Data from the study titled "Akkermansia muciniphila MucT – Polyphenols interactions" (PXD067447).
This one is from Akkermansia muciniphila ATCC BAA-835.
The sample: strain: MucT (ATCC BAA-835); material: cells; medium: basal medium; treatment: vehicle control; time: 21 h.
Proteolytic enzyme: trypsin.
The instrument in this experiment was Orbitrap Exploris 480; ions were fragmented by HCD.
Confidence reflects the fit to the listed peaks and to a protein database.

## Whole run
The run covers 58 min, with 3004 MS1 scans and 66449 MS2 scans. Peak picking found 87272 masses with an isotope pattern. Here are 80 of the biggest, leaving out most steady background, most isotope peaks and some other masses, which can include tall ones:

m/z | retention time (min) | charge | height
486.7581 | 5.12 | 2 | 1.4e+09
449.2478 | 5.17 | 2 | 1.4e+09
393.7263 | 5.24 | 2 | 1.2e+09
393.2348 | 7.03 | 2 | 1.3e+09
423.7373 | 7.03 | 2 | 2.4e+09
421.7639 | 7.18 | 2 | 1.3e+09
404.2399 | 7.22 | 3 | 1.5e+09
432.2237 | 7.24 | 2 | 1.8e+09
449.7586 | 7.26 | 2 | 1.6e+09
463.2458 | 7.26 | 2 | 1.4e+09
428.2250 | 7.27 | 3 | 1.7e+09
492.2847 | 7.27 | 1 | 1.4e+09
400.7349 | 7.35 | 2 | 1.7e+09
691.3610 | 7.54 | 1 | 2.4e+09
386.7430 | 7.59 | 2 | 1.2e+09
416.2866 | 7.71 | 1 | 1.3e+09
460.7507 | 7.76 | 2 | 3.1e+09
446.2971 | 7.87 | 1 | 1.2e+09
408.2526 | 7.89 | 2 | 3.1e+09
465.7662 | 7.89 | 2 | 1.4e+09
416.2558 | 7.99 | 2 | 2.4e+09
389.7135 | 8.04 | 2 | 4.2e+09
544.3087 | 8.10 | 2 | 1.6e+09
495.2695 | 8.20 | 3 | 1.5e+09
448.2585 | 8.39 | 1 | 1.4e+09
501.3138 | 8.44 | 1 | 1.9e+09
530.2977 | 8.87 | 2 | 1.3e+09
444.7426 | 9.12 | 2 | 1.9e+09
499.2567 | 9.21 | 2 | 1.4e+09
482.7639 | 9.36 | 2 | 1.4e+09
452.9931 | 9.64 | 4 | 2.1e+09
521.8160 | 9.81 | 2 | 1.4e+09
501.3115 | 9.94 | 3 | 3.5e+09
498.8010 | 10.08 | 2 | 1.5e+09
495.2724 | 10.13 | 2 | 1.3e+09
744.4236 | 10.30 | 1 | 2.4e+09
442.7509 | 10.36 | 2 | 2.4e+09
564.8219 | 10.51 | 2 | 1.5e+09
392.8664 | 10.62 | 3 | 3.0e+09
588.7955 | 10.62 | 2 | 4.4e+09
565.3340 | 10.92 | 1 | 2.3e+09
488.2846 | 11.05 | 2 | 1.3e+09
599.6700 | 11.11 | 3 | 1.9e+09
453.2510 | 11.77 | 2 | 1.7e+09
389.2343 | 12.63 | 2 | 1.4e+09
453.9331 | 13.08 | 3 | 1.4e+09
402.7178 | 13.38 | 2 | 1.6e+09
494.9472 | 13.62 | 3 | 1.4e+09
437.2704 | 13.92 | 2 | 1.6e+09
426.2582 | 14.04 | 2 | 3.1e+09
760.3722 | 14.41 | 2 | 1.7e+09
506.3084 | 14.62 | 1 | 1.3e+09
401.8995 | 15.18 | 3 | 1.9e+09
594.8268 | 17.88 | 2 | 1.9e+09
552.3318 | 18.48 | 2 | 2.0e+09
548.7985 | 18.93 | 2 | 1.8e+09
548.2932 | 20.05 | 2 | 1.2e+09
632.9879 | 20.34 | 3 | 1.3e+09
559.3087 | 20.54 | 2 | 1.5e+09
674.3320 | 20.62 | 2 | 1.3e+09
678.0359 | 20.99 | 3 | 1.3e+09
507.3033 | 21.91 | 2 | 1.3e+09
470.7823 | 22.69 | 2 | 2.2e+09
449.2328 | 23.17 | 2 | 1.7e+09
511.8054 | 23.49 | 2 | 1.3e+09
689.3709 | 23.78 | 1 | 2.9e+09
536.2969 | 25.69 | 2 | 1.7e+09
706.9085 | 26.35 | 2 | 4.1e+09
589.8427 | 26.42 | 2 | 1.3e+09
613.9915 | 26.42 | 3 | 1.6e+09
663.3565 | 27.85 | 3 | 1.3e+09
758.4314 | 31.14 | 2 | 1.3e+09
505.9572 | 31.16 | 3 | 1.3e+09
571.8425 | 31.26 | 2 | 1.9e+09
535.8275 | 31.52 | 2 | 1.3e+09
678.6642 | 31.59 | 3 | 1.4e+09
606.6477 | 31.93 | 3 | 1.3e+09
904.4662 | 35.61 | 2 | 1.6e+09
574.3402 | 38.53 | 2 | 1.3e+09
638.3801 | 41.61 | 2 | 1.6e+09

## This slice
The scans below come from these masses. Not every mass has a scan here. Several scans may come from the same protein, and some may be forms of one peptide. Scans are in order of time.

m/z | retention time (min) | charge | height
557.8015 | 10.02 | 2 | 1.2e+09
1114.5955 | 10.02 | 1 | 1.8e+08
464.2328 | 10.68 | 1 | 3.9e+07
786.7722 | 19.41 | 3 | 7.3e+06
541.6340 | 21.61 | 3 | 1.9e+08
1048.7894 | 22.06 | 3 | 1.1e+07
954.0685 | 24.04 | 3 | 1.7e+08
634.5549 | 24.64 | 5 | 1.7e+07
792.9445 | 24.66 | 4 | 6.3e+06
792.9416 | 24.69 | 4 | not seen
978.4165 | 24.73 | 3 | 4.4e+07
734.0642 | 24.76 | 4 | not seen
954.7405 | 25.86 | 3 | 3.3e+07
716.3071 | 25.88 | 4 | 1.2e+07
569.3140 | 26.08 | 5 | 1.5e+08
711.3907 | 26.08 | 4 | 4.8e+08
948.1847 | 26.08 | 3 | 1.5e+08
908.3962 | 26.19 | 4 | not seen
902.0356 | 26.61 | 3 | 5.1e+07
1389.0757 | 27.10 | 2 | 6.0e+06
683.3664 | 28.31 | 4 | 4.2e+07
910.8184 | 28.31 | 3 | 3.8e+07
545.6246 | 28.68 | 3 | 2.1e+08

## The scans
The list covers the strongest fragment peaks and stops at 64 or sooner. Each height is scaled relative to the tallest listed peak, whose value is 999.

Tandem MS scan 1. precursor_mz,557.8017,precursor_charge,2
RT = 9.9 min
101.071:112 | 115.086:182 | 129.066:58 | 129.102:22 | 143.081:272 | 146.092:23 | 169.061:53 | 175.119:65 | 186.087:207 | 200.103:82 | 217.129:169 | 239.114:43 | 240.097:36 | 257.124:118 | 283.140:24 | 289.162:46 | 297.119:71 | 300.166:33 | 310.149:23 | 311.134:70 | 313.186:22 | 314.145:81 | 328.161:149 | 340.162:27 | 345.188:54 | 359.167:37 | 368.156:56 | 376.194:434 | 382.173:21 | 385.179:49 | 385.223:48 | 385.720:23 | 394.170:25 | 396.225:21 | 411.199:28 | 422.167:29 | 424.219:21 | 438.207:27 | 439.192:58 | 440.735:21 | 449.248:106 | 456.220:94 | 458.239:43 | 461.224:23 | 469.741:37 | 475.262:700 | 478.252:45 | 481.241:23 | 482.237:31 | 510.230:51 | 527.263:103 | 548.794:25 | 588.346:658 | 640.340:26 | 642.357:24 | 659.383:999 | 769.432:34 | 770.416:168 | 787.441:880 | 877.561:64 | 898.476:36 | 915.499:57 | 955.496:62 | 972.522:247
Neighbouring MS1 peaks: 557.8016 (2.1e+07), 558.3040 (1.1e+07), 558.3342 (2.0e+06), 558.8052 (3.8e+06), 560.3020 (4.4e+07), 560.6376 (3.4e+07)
Peak labels:
ion	m/z
immonium Q	101.071
a2	115.086
internal AG	129.066
b2	143.081
y1	175.119
internal GQ	186.087
b3	200.103
internal QQ	257.124
y2	289.162
a4	300.166
b4-H2O	310.149
b4-NH3	311.134
internal QAI	313.186
internal GQQ	314.145
b4	328.161
y3-NH3	359.167
y3	376.194
y7-H2O²⁺	385.223
b5-H2O	438.207
b5-NH3	439.192
y8-H2O²⁺	449.248
b5	456.220
y4-NH3	458.239
y4	475.262
y9-NH3²⁺	478.252
b6-NH3	510.230
p-H2O²⁺	548.794
y5	588.346
b7	640.340
y6-NH3	642.357
y6	659.383
y7-H2O	769.432
y7-NH3	770.416
y7	787.441
y8-NH3	898.476
y8	915.499
y9-NH3	955.496
y9	972.522
Top candidate: AAGQQAIVSNR
Confidence in the match: confident, 99%
Other contenders: -

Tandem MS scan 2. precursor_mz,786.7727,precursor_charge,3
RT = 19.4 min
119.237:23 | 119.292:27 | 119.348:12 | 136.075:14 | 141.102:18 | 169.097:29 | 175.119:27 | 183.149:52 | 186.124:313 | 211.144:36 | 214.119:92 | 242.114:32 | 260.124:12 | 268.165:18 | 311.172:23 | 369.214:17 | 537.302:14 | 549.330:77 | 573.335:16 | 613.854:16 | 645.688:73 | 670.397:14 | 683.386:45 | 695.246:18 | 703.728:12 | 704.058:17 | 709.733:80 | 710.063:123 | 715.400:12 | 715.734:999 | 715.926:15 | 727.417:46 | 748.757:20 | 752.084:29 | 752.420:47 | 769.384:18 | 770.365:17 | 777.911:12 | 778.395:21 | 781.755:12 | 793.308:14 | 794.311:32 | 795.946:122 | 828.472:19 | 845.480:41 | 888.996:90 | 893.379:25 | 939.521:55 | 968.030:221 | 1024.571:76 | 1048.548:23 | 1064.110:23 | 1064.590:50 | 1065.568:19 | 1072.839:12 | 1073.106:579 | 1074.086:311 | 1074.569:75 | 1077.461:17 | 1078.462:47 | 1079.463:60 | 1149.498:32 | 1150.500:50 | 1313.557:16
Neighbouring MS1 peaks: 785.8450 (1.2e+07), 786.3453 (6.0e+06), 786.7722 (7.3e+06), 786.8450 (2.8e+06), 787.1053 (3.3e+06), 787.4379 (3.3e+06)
Peak labels:
ion	m/z
y1	175.119
internal PL-CO	183.149
a2	186.124
internal PL	211.144
b2	214.119
internal PGS	242.114
internal PLG	268.165
b3	311.172
internal PLGT	369.214
y11²⁺	549.330
y12²⁺	613.854
y13²⁺	670.397
y20³⁺	683.386
y21³⁺	715.734
y14²⁺	727.417
y22³⁺	748.757
y15²⁺	795.946
y9	828.472
y16²⁺	845.480
y17²⁺	888.996
y18²⁺	939.521
y19²⁺	968.030
y20²⁺	1024.571
y21-NH3²⁺	1064.590
y21²⁺	1073.106
Top candidate: NVPLGTSVHNIEIRPGSGGKVAR
Confidence in the match: confident, 99%
Other contenders: -

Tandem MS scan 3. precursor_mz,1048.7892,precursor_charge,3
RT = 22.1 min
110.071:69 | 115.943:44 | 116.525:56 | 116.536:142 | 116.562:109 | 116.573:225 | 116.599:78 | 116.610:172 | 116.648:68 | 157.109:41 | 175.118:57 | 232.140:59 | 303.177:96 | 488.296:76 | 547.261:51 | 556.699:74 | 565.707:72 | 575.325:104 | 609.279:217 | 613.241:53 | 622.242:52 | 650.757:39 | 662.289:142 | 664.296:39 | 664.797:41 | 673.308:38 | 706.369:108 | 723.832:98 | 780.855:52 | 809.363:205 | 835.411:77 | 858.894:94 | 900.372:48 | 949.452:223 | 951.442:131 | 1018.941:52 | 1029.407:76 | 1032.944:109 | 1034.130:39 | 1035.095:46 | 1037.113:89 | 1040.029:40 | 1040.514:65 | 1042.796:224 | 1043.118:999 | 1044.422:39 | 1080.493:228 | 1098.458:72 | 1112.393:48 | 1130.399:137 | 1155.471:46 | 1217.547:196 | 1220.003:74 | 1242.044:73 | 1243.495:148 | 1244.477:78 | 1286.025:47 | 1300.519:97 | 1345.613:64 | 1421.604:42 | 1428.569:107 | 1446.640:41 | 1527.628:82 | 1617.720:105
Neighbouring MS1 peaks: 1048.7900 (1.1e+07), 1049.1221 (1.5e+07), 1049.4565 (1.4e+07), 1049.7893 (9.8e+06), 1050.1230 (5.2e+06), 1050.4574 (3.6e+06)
Peak labels:
ion	m/z
immonium H	110.071
y2²⁺	116.573
y1-H2O	157.109
y1	175.118
y2	232.140
y3	303.177
y5	488.296
b4	547.261
y6	575.325
b5	662.289
y7	706.369
y8	835.411
y9	949.452
b18²⁺	1032.944
p-H2O³⁺	1042.796
p-NH3³⁺	1043.118
y10	1080.493
b19²⁺	1098.458
b20²⁺	1155.471
b21²⁺	1220.003
y23²⁺	1242.044
b25²⁺	1421.604
Top candidate: RFNEDCYCTIGQVGNT[Dehydrated]QH[Oxidation]MNEMSGKAGR
Confidence in the match: doubtful, 35%
Other contenders: -

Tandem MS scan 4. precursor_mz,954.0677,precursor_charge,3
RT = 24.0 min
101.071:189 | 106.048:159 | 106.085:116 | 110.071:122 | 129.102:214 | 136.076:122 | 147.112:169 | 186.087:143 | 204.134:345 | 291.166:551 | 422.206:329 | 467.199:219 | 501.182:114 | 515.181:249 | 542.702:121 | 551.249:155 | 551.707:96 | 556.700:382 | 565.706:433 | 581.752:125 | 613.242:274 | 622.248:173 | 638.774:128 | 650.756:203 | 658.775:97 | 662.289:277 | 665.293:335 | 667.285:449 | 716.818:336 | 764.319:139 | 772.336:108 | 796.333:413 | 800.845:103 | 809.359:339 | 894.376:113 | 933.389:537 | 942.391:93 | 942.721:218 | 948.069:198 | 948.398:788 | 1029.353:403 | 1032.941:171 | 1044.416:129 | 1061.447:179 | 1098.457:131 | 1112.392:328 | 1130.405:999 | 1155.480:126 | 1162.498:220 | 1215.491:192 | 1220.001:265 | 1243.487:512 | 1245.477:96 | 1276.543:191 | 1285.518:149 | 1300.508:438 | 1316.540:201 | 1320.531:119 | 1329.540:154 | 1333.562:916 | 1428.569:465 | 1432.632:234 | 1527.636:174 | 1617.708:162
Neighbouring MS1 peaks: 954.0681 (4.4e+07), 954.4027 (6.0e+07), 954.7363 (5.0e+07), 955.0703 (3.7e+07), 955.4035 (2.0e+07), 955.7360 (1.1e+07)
Peak labels:
ion	m/z
immonium Q	101.071
immonium H	110.071
y1-H2O	129.102
immonium Y	136.076
y1	147.112
y2	204.134
y3	291.166
y4	422.206
y5	551.249
b5	662.289
y6	665.293
y7	796.333
p-H2O³⁺	948.069
p-NH3³⁺	948.398
b18²⁺	1032.941
b19²⁺	1098.457
b20²⁺	1155.480
b21²⁺	1220.001
b22²⁺	1285.518
b23-NH3²⁺	1320.531
Top candidate: RFNEDCYCTIGQVGNT[Dehydrated]QH[Oxidation]MNEMSGK
Confidence in the match: doubtful, 35%
Other contenders: -

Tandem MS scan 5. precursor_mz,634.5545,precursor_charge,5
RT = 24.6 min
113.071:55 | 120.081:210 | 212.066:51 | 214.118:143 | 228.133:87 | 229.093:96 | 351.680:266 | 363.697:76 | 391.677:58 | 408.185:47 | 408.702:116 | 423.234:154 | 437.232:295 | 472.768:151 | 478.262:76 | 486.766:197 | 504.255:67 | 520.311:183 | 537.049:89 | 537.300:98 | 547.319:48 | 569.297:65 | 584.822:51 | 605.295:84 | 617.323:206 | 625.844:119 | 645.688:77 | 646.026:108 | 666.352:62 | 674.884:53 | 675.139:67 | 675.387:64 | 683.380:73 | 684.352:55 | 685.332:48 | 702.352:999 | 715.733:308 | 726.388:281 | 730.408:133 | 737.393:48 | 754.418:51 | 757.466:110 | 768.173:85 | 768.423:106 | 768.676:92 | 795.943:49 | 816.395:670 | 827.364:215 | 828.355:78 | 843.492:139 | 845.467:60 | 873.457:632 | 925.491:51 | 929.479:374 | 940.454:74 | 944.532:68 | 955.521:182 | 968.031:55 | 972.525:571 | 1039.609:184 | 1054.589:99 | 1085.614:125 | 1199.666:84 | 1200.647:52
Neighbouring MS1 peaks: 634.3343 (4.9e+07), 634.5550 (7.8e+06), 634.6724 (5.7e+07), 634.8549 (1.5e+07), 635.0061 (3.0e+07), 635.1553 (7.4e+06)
Compared with scan 2, the neutral mass is about 810.44 Da heavier. Recurring here: scan 2's y15²⁺, y19²⁺, y20³⁺ and y21³⁺.
Peak labels:
ion	m/z
y19³⁺	645.688
y19³⁺ iso1	646.026
y20³⁺	683.380
y21³⁺	715.733
y15²⁺	795.943
b9	925.491
y19²⁺	968.031
Top candidate: VGNAMPLKNVPLGTSVHNIEIRPGSGGKVAR
Confidence in the match: tentative, 60%
Other contenders: -
Likely also present: VGRIDGQFVINPTNSQR (3+, m/z 634.34): y4 504.255, y5 605.295, y6 702.352, b7 726.388, y7 816.395, b8 873.457, y8 929.479, b9 972.525, b10 1085.614

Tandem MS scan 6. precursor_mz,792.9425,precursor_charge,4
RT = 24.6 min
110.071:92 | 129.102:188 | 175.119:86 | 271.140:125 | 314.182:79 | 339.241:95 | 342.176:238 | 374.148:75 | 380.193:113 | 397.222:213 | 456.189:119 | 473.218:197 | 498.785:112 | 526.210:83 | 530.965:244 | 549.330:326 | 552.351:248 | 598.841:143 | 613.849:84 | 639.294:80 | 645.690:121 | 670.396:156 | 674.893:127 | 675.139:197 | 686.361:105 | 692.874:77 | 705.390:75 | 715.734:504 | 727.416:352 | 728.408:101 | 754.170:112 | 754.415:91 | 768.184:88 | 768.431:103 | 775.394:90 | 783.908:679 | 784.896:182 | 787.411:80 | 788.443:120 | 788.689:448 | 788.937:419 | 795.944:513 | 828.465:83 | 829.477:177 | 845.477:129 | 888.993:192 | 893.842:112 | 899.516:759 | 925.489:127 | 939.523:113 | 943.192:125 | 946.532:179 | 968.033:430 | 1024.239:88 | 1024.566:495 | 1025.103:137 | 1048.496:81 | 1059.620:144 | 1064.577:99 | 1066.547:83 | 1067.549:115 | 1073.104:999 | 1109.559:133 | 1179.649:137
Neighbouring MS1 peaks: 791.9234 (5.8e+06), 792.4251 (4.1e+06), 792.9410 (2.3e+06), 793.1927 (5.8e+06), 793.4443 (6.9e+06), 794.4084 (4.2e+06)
Against scan 2, the neutral mass is about 810.44 Da heavier. Shared peaks include that scan's y14²⁺, y15²⁺, y16²⁺, y17²⁺, y18²⁺, y19²⁺, y21²⁺ and y21³⁺. Shifted by that mass: that scan's b2 to 1024.566 (b10 here).
Peak labels:
ion	m/z
immonium H	110.071
a2	129.102
y1	175.119
b3	271.140
a4	314.182
internal PLK	339.241
b4	342.176
internal GNAM	374.148
b8-H2O²⁺	397.222
b5-NH3	456.189
b5	473.218
y15³⁺	530.965
y11²⁺	549.330
internal PLKNV	552.351
y12²⁺	613.849
y19³⁺	645.690
y13²⁺	670.396
y21³⁺	715.734
y14²⁺	727.416
p-H2O⁴⁺	788.443
p-NH3⁴⁺	788.689
p-NH3⁴⁺ iso1	788.937
y15²⁺	795.944
y9	828.465
y24³⁺	829.477
y16²⁺	845.477
y17²⁺	888.993
y26³⁺	899.516
b9	925.489
y18²⁺	939.523
y27³⁺	943.192
y19²⁺	968.033
b10	1024.566
y21-NH3²⁺	1064.577
y21²⁺	1073.104
y23²⁺	1179.649
Top candidate: VGNAMPLKNVPLGTSVHNIEIRPGSGGKVAR
Confidence in the match: confident, 99%
Other contenders: -

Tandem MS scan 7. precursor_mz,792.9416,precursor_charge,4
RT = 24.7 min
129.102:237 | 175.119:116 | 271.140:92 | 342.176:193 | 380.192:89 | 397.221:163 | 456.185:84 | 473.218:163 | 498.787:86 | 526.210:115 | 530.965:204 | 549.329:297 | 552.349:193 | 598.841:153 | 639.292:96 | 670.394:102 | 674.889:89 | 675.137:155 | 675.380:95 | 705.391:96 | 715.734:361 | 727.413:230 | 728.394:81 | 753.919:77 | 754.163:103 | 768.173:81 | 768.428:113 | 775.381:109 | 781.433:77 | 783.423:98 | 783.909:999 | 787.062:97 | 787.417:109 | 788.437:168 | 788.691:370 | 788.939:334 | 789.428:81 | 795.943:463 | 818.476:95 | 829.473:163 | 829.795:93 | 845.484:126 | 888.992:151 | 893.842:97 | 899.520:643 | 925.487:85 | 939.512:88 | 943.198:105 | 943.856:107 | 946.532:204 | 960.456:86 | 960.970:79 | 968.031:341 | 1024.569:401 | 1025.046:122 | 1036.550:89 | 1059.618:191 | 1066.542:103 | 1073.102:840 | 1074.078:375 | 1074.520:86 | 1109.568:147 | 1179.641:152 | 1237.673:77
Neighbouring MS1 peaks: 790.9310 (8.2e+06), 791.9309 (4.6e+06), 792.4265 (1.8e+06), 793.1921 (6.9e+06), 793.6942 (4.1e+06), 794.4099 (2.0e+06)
Same precursor as scan 6 and at about the same time. The peaks in common include that scan's y18²⁺, y19²⁺, y21²⁺, y21³⁺, y23²⁺, y24³⁺, y26³⁺ and y27³⁺.
Peak labels:
ion	m/z
a2	129.102
y1	175.119
b3	271.140
b4	342.176
b8-H2O²⁺	397.221
b5-NH3	456.185
b5	473.218
y15³⁺	530.965
y11²⁺	549.329
internal PLKNV	552.349
y13²⁺	670.394
y21³⁺	715.734
y14²⁺	727.413
y29⁴⁺	753.919
y29⁴⁺ iso1	754.163
y30⁴⁺	768.173
y30⁴⁺ iso1	768.428
b16-NH3²⁺	781.433
p-H2O⁴⁺	788.437
p-NH3⁴⁺	788.691
p-NH3⁴⁺ iso1	788.939
y15²⁺	795.943
y24³⁺	829.473
y16²⁺	845.484
y17²⁺	888.992
y26³⁺	899.520
b9	925.487
y18²⁺	939.512
y27³⁺	943.198
y19²⁺	968.031
b10	1024.569
b20²⁺	1036.550
y21²⁺	1073.102
y23²⁺	1179.641
Top candidate: VGNAMPLKNVPLGTSVHNIEIRPGSGGKVAR
Confidence in the match: confident, 99%
Other contenders: -

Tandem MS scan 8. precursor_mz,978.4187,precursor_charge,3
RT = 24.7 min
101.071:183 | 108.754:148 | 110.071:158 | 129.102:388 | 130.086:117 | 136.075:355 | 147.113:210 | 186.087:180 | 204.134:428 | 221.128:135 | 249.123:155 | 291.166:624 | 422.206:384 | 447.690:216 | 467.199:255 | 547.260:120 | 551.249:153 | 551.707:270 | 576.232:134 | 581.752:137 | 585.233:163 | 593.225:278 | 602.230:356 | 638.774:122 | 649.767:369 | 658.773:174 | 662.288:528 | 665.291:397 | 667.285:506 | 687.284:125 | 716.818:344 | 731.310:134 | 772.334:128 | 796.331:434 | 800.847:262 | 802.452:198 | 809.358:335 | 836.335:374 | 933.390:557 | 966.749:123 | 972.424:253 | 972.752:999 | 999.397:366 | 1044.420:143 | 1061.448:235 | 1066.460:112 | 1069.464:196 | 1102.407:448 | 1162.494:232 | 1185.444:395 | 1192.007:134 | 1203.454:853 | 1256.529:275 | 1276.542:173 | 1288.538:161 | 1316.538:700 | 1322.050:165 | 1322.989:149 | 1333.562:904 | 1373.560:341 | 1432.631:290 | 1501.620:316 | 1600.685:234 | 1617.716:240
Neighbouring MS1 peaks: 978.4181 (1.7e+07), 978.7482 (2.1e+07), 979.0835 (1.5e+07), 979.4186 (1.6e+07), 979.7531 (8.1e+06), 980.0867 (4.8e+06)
Peak labels:
ion	m/z
immonium Q	101.071
immonium H	110.071
y1-H2O	129.102
y1-NH3	130.086
immonium Y	136.075
y1	147.113
internal GQ	186.087
y2	204.134
y3	291.166
y4	422.206
y8²⁺	467.199
b4	547.260
y5	551.249
b8²⁺	551.707
y10²⁺	581.752
b9-H2O²⁺	593.225
b9²⁺	602.230
y11²⁺	638.774
b10-H2O²⁺	649.767
b10²⁺	658.773
b5	662.288
y6	665.291
y12²⁺	667.285
b11²⁺	687.284
y13²⁺	716.818
y14-NH3²⁺	772.334
y7	796.331
b13²⁺	800.847
y15²⁺	809.358
b6	836.335
y8	933.390
b7	999.397
y9-NH3	1044.420
y9	1061.448
b18²⁺	1069.464
b8	1102.407
y10	1162.494
b9-H2O	1185.444
b20²⁺	1192.007
b9	1203.454
b21²⁺	1256.529
y11	1276.542
a10	1288.538
b10	1316.538
b22²⁺	1322.050
y12	1333.562
b11	1373.560
y13	1432.631
b12	1501.620
b13	1600.685
y15	1617.716
Top candidate: RFNEDC[Propionamide]YCTIGQVGNTQHMNEMSGK
Confidence in the match: fairly confident, 90%
Other contenders: -

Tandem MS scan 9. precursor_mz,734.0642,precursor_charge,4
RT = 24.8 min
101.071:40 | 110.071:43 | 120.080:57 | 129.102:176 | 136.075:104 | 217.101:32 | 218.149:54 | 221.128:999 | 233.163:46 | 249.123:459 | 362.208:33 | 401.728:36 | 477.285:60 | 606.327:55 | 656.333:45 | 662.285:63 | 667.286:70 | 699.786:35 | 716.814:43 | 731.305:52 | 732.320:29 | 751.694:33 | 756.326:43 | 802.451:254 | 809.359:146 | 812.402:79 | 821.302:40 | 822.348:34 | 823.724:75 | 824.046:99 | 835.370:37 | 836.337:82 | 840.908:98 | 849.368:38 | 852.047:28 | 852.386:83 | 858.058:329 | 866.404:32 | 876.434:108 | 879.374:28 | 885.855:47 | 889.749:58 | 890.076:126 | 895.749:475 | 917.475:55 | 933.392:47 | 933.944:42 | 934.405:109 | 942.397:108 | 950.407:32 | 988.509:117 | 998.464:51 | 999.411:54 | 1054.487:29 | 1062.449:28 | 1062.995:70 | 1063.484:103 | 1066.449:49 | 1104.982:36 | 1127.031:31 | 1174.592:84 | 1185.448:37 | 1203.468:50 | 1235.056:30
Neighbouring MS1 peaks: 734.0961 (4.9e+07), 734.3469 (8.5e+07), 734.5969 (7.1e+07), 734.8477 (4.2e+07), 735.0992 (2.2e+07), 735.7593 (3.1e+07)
Peak labels:
ion	m/z
immonium Q	101.071
immonium H	110.071
immonium F	120.080
y1-H2O	129.102
immonium Y	136.075
b5	662.285
y12²⁺	667.286
y13²⁺	716.814
y15²⁺	809.359
b6	836.337
y8	933.392
b7	999.411
b9-H2O	1185.448
b9	1203.468
Top candidate: RFNEDC[Propionamide]YCTIGQVGNTQHMNEMSGK
Confidence in the match: tentative, 40%
Other contenders: -

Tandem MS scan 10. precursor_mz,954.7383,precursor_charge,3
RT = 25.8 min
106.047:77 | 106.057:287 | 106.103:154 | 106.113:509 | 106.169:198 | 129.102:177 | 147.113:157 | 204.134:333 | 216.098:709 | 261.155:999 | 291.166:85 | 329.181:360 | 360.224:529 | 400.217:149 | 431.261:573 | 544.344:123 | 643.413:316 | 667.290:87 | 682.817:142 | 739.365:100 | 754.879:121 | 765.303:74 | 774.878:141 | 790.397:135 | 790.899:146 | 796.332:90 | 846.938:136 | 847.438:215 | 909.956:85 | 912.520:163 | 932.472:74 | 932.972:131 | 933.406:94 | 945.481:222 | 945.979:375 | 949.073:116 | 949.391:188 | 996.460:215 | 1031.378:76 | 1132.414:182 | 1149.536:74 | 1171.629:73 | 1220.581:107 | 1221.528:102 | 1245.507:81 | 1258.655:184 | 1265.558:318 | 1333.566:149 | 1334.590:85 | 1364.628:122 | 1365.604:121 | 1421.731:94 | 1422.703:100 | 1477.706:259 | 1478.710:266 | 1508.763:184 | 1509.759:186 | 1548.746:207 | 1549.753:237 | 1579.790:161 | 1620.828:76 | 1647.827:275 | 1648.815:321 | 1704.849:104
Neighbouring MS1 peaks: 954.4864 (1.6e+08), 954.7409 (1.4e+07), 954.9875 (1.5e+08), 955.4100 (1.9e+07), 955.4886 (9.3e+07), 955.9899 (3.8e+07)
Compared with scan 8, the neutral mass is about 71.04 Da lighter. Recurring here: scan 8's y1, y2, y3, y7, y8, y12 and y12²⁺. Shifted by that mass: scan 8's b6 to 765.303, b8 to 1031.378, b9 to 1132.414, b10 to 1245.507.
Peak labels:
ion	m/z
y1-H2O	129.102
y1	147.113
y2	204.134
y3	291.166
y12²⁺	667.290
b6	765.303
y7	796.332
y8	933.406
p-NH3³⁺	949.073
b8	1031.378
b9	1132.414
b10	1245.507
y12	1333.566
Top candidate: RFNEDCYCTIGQVGNTQHMNEMSGK
Confidence in the match: fairly confident, 90%
Other contenders: -
Likely also present: TNIASYSCRPGDVIAVGGK (2+, m/z 954.49): b2 216.098, y3 261.155, b3 329.181, y4 360.224, b4 400.217, y5 431.261, y6 544.344, y7 643.413, y10 912.520, b9 996.460, y12 1171.629, y13 1258.655, b12 1265.558, b13 1364.628, y14 1421.731, b14 1477.706, y15 1508.763, b15 1548.746, y16 1579.790, b16 1647.827, b17 1704.849

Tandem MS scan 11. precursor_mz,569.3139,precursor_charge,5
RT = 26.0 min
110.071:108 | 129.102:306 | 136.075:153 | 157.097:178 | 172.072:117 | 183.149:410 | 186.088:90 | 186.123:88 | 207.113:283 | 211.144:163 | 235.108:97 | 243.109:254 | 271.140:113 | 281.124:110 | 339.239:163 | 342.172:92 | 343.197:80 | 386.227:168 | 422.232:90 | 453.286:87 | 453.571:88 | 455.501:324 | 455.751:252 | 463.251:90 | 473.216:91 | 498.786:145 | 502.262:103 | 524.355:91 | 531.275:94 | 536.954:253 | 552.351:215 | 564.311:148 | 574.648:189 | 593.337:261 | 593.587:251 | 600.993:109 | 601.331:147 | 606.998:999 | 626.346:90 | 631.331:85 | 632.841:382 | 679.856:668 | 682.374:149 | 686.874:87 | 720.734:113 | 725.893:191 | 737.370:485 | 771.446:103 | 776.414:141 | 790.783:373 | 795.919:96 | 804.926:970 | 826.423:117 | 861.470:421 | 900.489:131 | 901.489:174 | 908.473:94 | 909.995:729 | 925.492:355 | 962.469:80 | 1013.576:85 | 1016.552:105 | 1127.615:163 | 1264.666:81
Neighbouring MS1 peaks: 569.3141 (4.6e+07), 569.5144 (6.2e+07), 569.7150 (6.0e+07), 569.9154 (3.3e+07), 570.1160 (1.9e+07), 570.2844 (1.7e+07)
Relative to scan 7, this peptide measures about 326.20 Da lighter. Shared peaks include scan 7's b3, b5 and b9. Shifted by that mass, divided by the ion's charge: scan 7's y11²⁺ to 386.227 (y8²⁺ here), y14²⁺ to 564.311 (y11²⁺ here), y15²⁺ to 632.841 (y12²⁺ here), y15³⁺ to 422.232 (y12³⁺ here), y16²⁺ to 682.374 (y13²⁺ here).
Peak labels:
ion	m/z
immonium H	110.071
a2	129.102
b2	157.097
internal GN	172.072
internal PL-CO	183.149
internal NA	186.088
y2-H2O	186.123
internal PL	211.144
internal GNA	243.109
b3	271.140
internal PLK	339.239
y8²⁺	386.227
y12³⁺	422.232
b9²⁺	463.251
b5	473.216
y6	502.262
y16³⁺	536.954
internal PLKNV	552.351
y11²⁺	564.311
y17³⁺	574.648
y18³⁺	606.998
y12²⁺	632.841
y13²⁺	682.374
y21³⁺	720.734
y14²⁺	725.893
y8	771.446
y15²⁺	776.414
y23³⁺	790.783
y16-H2O²⁺	795.919
y16²⁺	804.926
y17²⁺	861.470
y9	900.489
y18-NH3²⁺	901.489
b9-NH3	908.473
y18²⁺	909.995
b9	925.492
y10	1013.576
y20²⁺	1016.552
y11	1127.615
y12	1264.666
Top candidate: VGNAMPLKNVPLGTSVHNIEIRPGSGGK
Confidence in the match: confident, 99%
Other contenders: -

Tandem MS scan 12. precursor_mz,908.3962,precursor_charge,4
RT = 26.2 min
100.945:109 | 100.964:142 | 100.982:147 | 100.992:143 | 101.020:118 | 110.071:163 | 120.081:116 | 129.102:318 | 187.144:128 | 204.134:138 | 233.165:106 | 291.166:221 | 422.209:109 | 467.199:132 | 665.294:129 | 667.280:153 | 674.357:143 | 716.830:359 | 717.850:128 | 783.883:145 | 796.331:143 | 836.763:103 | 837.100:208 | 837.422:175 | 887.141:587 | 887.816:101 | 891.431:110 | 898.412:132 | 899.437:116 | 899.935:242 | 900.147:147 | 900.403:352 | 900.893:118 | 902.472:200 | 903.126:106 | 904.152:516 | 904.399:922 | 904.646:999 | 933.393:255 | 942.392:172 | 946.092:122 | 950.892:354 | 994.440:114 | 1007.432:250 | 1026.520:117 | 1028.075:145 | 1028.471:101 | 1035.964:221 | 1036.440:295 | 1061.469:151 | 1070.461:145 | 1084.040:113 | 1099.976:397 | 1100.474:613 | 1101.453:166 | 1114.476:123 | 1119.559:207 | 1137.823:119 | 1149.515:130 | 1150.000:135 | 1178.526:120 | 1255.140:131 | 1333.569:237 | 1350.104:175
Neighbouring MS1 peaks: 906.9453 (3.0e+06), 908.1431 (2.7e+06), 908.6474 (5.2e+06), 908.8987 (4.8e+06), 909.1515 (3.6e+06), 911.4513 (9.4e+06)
Peak labels:
ion	m/z
immonium H	110.071
immonium F	120.081
y1-H2O	129.102
y2	204.134
y3	291.166
y4	422.209
y8²⁺	467.199
y6	665.294
y12²⁺	667.280
y13²⁺	716.830
y7	796.331
y17-H2O²⁺	898.412
p-NH3⁴⁺	904.152
p-NH3⁴⁺ iso1	904.399
p-NH3⁴⁺ iso2	904.646
y8	933.393
b16-NH3²⁺	942.392
b16²⁺	950.892
b17²⁺	1007.432
b18²⁺	1035.964
y9	1061.469
b28³⁺	1070.461
b19²⁺	1099.976
y29³⁺	1100.474
b20²⁺	1149.515
y12	1333.569
Top candidate: M[Oxidation]PSGEIRRFNEDCYCT[Dehydrated]IGQVGNTQHMNEMSGK
Confidence in the match: doubtful, 10%
Other contenders: M[Oxidation]PS[Dehydrated]GEIRRFNEDCYCTIGQVGNTQHMNEMSGK - doubtful, 10%; M[Oxidation]PSGE[Dehydrated]IRRFNEDCYCTIGQVGNTQHMNEMSGK - doubtful, 5%; M[Oxidation]PSGEIRRFNE[Dehydrated]DCYCTIGQVGNTQHMNEMSGK - doubtful, 5%
These differ only in where the modification sits.

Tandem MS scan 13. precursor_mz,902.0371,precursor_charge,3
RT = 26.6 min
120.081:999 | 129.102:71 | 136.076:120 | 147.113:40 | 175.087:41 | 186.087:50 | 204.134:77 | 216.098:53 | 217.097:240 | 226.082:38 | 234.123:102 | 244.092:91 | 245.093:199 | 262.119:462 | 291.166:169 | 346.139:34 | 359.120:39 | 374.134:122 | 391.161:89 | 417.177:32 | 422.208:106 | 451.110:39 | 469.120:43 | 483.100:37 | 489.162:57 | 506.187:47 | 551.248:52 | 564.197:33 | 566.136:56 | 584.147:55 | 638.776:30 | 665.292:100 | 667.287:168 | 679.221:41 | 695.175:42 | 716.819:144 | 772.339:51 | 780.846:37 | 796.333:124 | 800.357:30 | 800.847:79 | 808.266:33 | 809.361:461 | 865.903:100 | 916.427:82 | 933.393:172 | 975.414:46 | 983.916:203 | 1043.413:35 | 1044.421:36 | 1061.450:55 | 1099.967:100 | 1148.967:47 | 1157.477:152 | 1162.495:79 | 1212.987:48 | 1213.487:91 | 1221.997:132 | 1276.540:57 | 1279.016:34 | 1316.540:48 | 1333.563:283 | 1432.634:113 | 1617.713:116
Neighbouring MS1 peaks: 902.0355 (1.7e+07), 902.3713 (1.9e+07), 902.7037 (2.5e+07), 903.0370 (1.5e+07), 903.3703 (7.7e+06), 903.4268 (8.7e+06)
Peak labels:
ion	m/z
immonium F	120.081
y1-H2O	129.102
immonium Y	136.076
y1	147.113
internal GQ	186.087
y2	204.134
internal NT	216.098
internal NE-H2O	226.082
a2	234.123
internal NE	244.092
b2-NH3	245.093
b2	262.119
y3	291.166
internal NED	359.120
b3-NH3	374.134
b3	391.161
y4	422.208
b4-NH3	489.162
b4	506.187
y5	551.248
y6	665.292
y7	796.333
y20²⁺	1099.967
y21-NH3²⁺	1148.967
y21²⁺	1157.477
y22-H2O²⁺	1212.987
y22-NH3²⁺	1213.487
y22²⁺	1221.997
y23²⁺	1279.016
Top candidate: FNEDCYCT[Dehydrated]IGQVGNTQH[Oxidation]MNEMSGK
Confidence in the match: doubtful, 25%
Other contenders: FNEDCYCT[Dehydrated]IGQVGNTQHM[Oxidation]NEMSGK - doubtful, 5%; FNEDCYCTIGQVGNT[Dehydrated]QHM[Oxidation]NEMSGK - doubtful, 5%
These differ only in where the modification sits.

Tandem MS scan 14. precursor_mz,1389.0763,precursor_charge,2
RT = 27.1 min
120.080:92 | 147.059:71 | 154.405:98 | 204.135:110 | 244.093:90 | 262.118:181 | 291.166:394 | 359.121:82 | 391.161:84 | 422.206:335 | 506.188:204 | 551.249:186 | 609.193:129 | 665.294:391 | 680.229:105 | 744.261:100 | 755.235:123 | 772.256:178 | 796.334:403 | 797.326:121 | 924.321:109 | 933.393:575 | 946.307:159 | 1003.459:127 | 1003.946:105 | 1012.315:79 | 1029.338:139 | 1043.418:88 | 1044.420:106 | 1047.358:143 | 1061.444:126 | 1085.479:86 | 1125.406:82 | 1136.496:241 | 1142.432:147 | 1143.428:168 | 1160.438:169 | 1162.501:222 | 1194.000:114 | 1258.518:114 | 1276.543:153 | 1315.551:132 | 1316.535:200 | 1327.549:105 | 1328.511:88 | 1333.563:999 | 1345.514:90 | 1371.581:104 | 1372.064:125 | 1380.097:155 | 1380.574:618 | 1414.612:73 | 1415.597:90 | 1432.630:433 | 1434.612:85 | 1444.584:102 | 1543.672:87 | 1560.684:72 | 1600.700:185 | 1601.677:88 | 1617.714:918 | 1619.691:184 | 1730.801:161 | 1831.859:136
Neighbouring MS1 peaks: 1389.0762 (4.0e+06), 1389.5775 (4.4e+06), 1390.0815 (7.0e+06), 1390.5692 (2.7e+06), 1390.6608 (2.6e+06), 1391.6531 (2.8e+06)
Against scan 8, the neutral mass is about 156.10 Da lighter. Shared peaks include that scan's y7, y8, y9, y10, y11, y12, y13 and y15. Shifted by that mass: scan 8's b4 to 391.161 (b3 here), b5 to 506.188 (b4 here), b8 to 946.307 (b7 here), b9 to 1047.358 (b8 here), b10 to 1160.438 (b9 here).
Peak labels:
ion	m/z
immonium F	120.080
y2	204.135
internal NE	244.093
b2	262.118
y3	291.166
internal NED	359.121
b3	391.161
y4	422.206
b4	506.188
y5	551.249
b5	609.193
y6	665.294
a6	744.261
b6-NH3	755.235
b6	772.256
y7	796.334
y8	933.393
b7	946.307
y18²⁺	1003.459
b8-H2O	1029.338
y9-NH3	1044.420
b8	1047.358
y9	1061.444
y20²⁺	1136.496
b9-H2O	1142.432
b9-NH3	1143.428
b9	1160.438
y10	1162.501
y21²⁺	1194.000
y22²⁺	1258.518
y11	1276.543
y23²⁺	1315.551
y12-NH3	1316.535
y12	1333.563
b11	1345.514
p-NH3²⁺	1380.574
y13-H2O	1414.612
y13-NH3	1415.597
y13	1432.630
b12	1444.584
y14-NH3	1543.672
y14	1560.684
y15-NH3	1600.700
y15	1617.714
y16	1730.801
y17	1831.859
Top candidate: FNEDCYC[Propionamide]TIGQVGNTQHMNEMSGK
Confidence in the match: leaning, 75%
Other contenders: -

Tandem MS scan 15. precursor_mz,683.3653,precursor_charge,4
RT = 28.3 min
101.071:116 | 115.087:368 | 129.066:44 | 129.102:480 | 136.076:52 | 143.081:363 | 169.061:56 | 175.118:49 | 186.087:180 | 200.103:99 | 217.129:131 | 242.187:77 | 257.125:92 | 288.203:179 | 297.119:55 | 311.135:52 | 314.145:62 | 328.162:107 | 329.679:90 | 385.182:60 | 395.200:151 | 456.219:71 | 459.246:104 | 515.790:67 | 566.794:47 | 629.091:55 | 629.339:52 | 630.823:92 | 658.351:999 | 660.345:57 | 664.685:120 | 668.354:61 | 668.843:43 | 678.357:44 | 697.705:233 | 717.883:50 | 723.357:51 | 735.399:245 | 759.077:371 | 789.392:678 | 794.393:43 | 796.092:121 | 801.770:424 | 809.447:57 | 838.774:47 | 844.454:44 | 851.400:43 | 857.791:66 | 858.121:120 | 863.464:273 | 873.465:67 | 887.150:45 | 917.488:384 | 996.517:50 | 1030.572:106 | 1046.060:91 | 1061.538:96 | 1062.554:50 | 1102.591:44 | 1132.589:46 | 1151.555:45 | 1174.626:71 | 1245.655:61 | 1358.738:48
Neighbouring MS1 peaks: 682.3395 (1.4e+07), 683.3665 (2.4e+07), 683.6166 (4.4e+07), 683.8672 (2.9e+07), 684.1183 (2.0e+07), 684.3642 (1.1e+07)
Relative to scan 1, this peptide measures about 1615.84 Da heavier. Recurring here: scan 1's b2, b3, b4, b5 and y1.
Peak labels:
ion	m/z
immonium Q	101.071
a2	115.087
internal AG	129.066
immonium Y	136.076
b2	143.081
y1	175.118
internal GQ	186.087
b3	200.103
internal IK	242.187
internal QQ	257.125
y2	288.203
b4-NH3	311.135
internal GQQ	314.145
b4	328.162
y6²⁺	329.679
internal AGQQ	385.182
y7²⁺	395.200
b5	456.219
y8²⁺	459.246
y9²⁺	515.790
y6	658.351
y18³⁺	664.685
b14-NH3²⁺	668.843
y19³⁺	697.705
y13²⁺	717.883
y20³⁺	735.399
y21³⁺	759.077
y7	789.392
b16²⁺	794.393
y22³⁺	801.770
y23³⁺	844.454
y24³⁺	863.464
y8	917.488
y18²⁺	996.517
y9	1030.572
y19²⁺	1046.060
y20²⁺	1102.591
Top candidate: AAGQQAIVSNREAGYALIKMPSGEIR
Confidence in the match: confident, 99%
Other contenders: -

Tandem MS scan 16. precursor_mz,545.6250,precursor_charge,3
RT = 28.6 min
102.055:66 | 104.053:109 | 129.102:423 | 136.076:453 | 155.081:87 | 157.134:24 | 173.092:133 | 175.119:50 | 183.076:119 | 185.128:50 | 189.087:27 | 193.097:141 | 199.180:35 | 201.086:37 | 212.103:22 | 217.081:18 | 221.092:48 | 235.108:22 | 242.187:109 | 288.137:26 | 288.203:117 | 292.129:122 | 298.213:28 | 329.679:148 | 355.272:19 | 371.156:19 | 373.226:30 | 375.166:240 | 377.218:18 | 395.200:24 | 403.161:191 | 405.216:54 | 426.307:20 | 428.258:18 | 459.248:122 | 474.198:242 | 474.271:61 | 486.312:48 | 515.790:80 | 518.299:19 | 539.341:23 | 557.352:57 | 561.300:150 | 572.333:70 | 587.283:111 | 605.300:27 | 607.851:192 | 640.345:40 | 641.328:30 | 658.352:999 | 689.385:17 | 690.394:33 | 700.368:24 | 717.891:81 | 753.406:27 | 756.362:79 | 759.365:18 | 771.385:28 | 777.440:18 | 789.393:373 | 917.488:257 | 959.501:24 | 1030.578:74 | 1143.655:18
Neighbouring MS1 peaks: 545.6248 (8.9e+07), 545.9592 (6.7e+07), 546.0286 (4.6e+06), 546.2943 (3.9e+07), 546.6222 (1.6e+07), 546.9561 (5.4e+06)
Against scan 15, this peptide measures about 1095.58 Da lighter. Shared peaks include scan 15's y6²⁺, y7, y7²⁺, y8, y8²⁺, y9, y9²⁺ and y13²⁺.
Peak labels:
ion	m/z
a1	102.055
immonium M	104.053
immonium Y	136.076
internal AL-CO	157.134
a2	173.092
y1	175.119
b2-H2O	183.076
internal AL	185.128
internal GY-CO	193.097
b2	201.086
internal GY	221.092
internal YA	235.108
internal IK	242.187
y2	288.203
internal AGY	292.129
internal ALI	298.213
y6²⁺	329.679
internal LIK	355.272
internal PSGE	371.156
internal IKM	373.226
y7²⁺	395.200
b4-H2O	403.161
internal GYAL	405.216
internal ALIK	426.307
y8²⁺	459.248
b5-H2O	474.198
y4	474.271
internal LIKM	486.312
y9²⁺	515.790
y5	561.300
y10²⁺	572.333
b6-H2O	587.283
b6	605.300
y11²⁺	607.851
y6-H2O	640.345
y6-NH3	641.328
y6	658.352
y12²⁺	689.385
b7-H2O	700.368
y13²⁺	717.891
y14²⁺	753.406
y7-H2O	771.385
y7	789.393
y8	917.488
b9-H2O	959.501
y9	1030.578
y10	1143.655
Top candidate: EAGYALIKMPSGEIR
Confidence in the match: confident, 99%
Other contenders: -

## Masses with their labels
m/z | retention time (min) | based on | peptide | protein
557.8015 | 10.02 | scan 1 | AAGQQAIVSNR | rplB
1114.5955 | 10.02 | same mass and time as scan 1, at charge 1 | AAGQQAIVSNR | rplB
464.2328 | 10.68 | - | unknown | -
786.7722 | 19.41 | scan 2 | NVPLGTSVHNIEIRPGSGGKVAR | rplB
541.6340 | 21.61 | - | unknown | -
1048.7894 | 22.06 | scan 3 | RFNEDCYCTIGQVGNT[Dehydrated]QH[Oxidation]MNEMSGKAGR (only a guess) | rplB, if the peptide is right
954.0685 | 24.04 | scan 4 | RFNEDCYCTIGQVGNT[Dehydrated]QH[Oxidation]MNEMSGK (only a guess) | rplB, if the peptide is right
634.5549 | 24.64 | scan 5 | VGNAMPLKNVPLGTSVHNIEIRPGSGGKVAR (uncertain) | rplB, if the peptide is right
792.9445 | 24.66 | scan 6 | VGNAMPLKNVPLGTSVHNIEIRPGSGGKVAR | rplB
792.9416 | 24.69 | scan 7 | VGNAMPLKNVPLGTSVHNIEIRPGSGGKVAR | rplB
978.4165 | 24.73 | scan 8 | RFNEDC[Propionamide]YCTIGQVGNTQHMNEMSGK | rplB
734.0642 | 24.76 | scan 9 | RFNEDC[Propionamide]YCTIGQVGNTQHMNEMSGK (only a guess) | rplB, if the peptide is right
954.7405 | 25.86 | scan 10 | RFNEDCYCTIGQVGNTQHMNEMSGK | rplB
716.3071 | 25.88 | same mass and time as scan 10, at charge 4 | RFNEDCYCTIGQVGNTQHMNEMSGK | rplB
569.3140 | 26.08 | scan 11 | VGNAMPLKNVPLGTSVHNIEIRPGSGGK | rplB
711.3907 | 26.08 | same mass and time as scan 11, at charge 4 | VGNAMPLKNVPLGTSVHNIEIRPGSGGK | rplB
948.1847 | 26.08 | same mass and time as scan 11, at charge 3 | VGNAMPLKNVPLGTSVHNIEIRPGSGGK | rplB
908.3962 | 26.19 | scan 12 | M[Oxidation]PSGEIRRFNEDCYCT[Dehydrated]IGQVGNTQHMNEMSGK (only a guess) | rplB, if the peptide is right
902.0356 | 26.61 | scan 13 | FNEDCYCT[Dehydrated]IGQVGNTQH[Oxidation]MNEMSGK (only a guess) | rplB, if the peptide is right
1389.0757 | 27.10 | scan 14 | FNEDCYC[Propionamide]TIGQVGNTQHMNEMSGK (uncertain) | rplB, if the peptide is right
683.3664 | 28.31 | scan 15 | AAGQQAIVSNREAGYALIKMPSGEIR | rplB
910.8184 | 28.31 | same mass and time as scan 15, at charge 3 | AAGQQAIVSNREAGYALIKMPSGEIR | rplB
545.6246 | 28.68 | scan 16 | EAGYALIKMPSGEIR | rplB

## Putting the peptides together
- Scans 1, 2, 6, 7, 8, 10, 11, 15 and 16: 7 peptides of Large ribosomal subunit protein uL2 (rplB, B2UMT7). These scans cover residues 126-207 of its 278 residues. Scans 3, 4, 5, 9, 12, 13 and 14 may belong here too.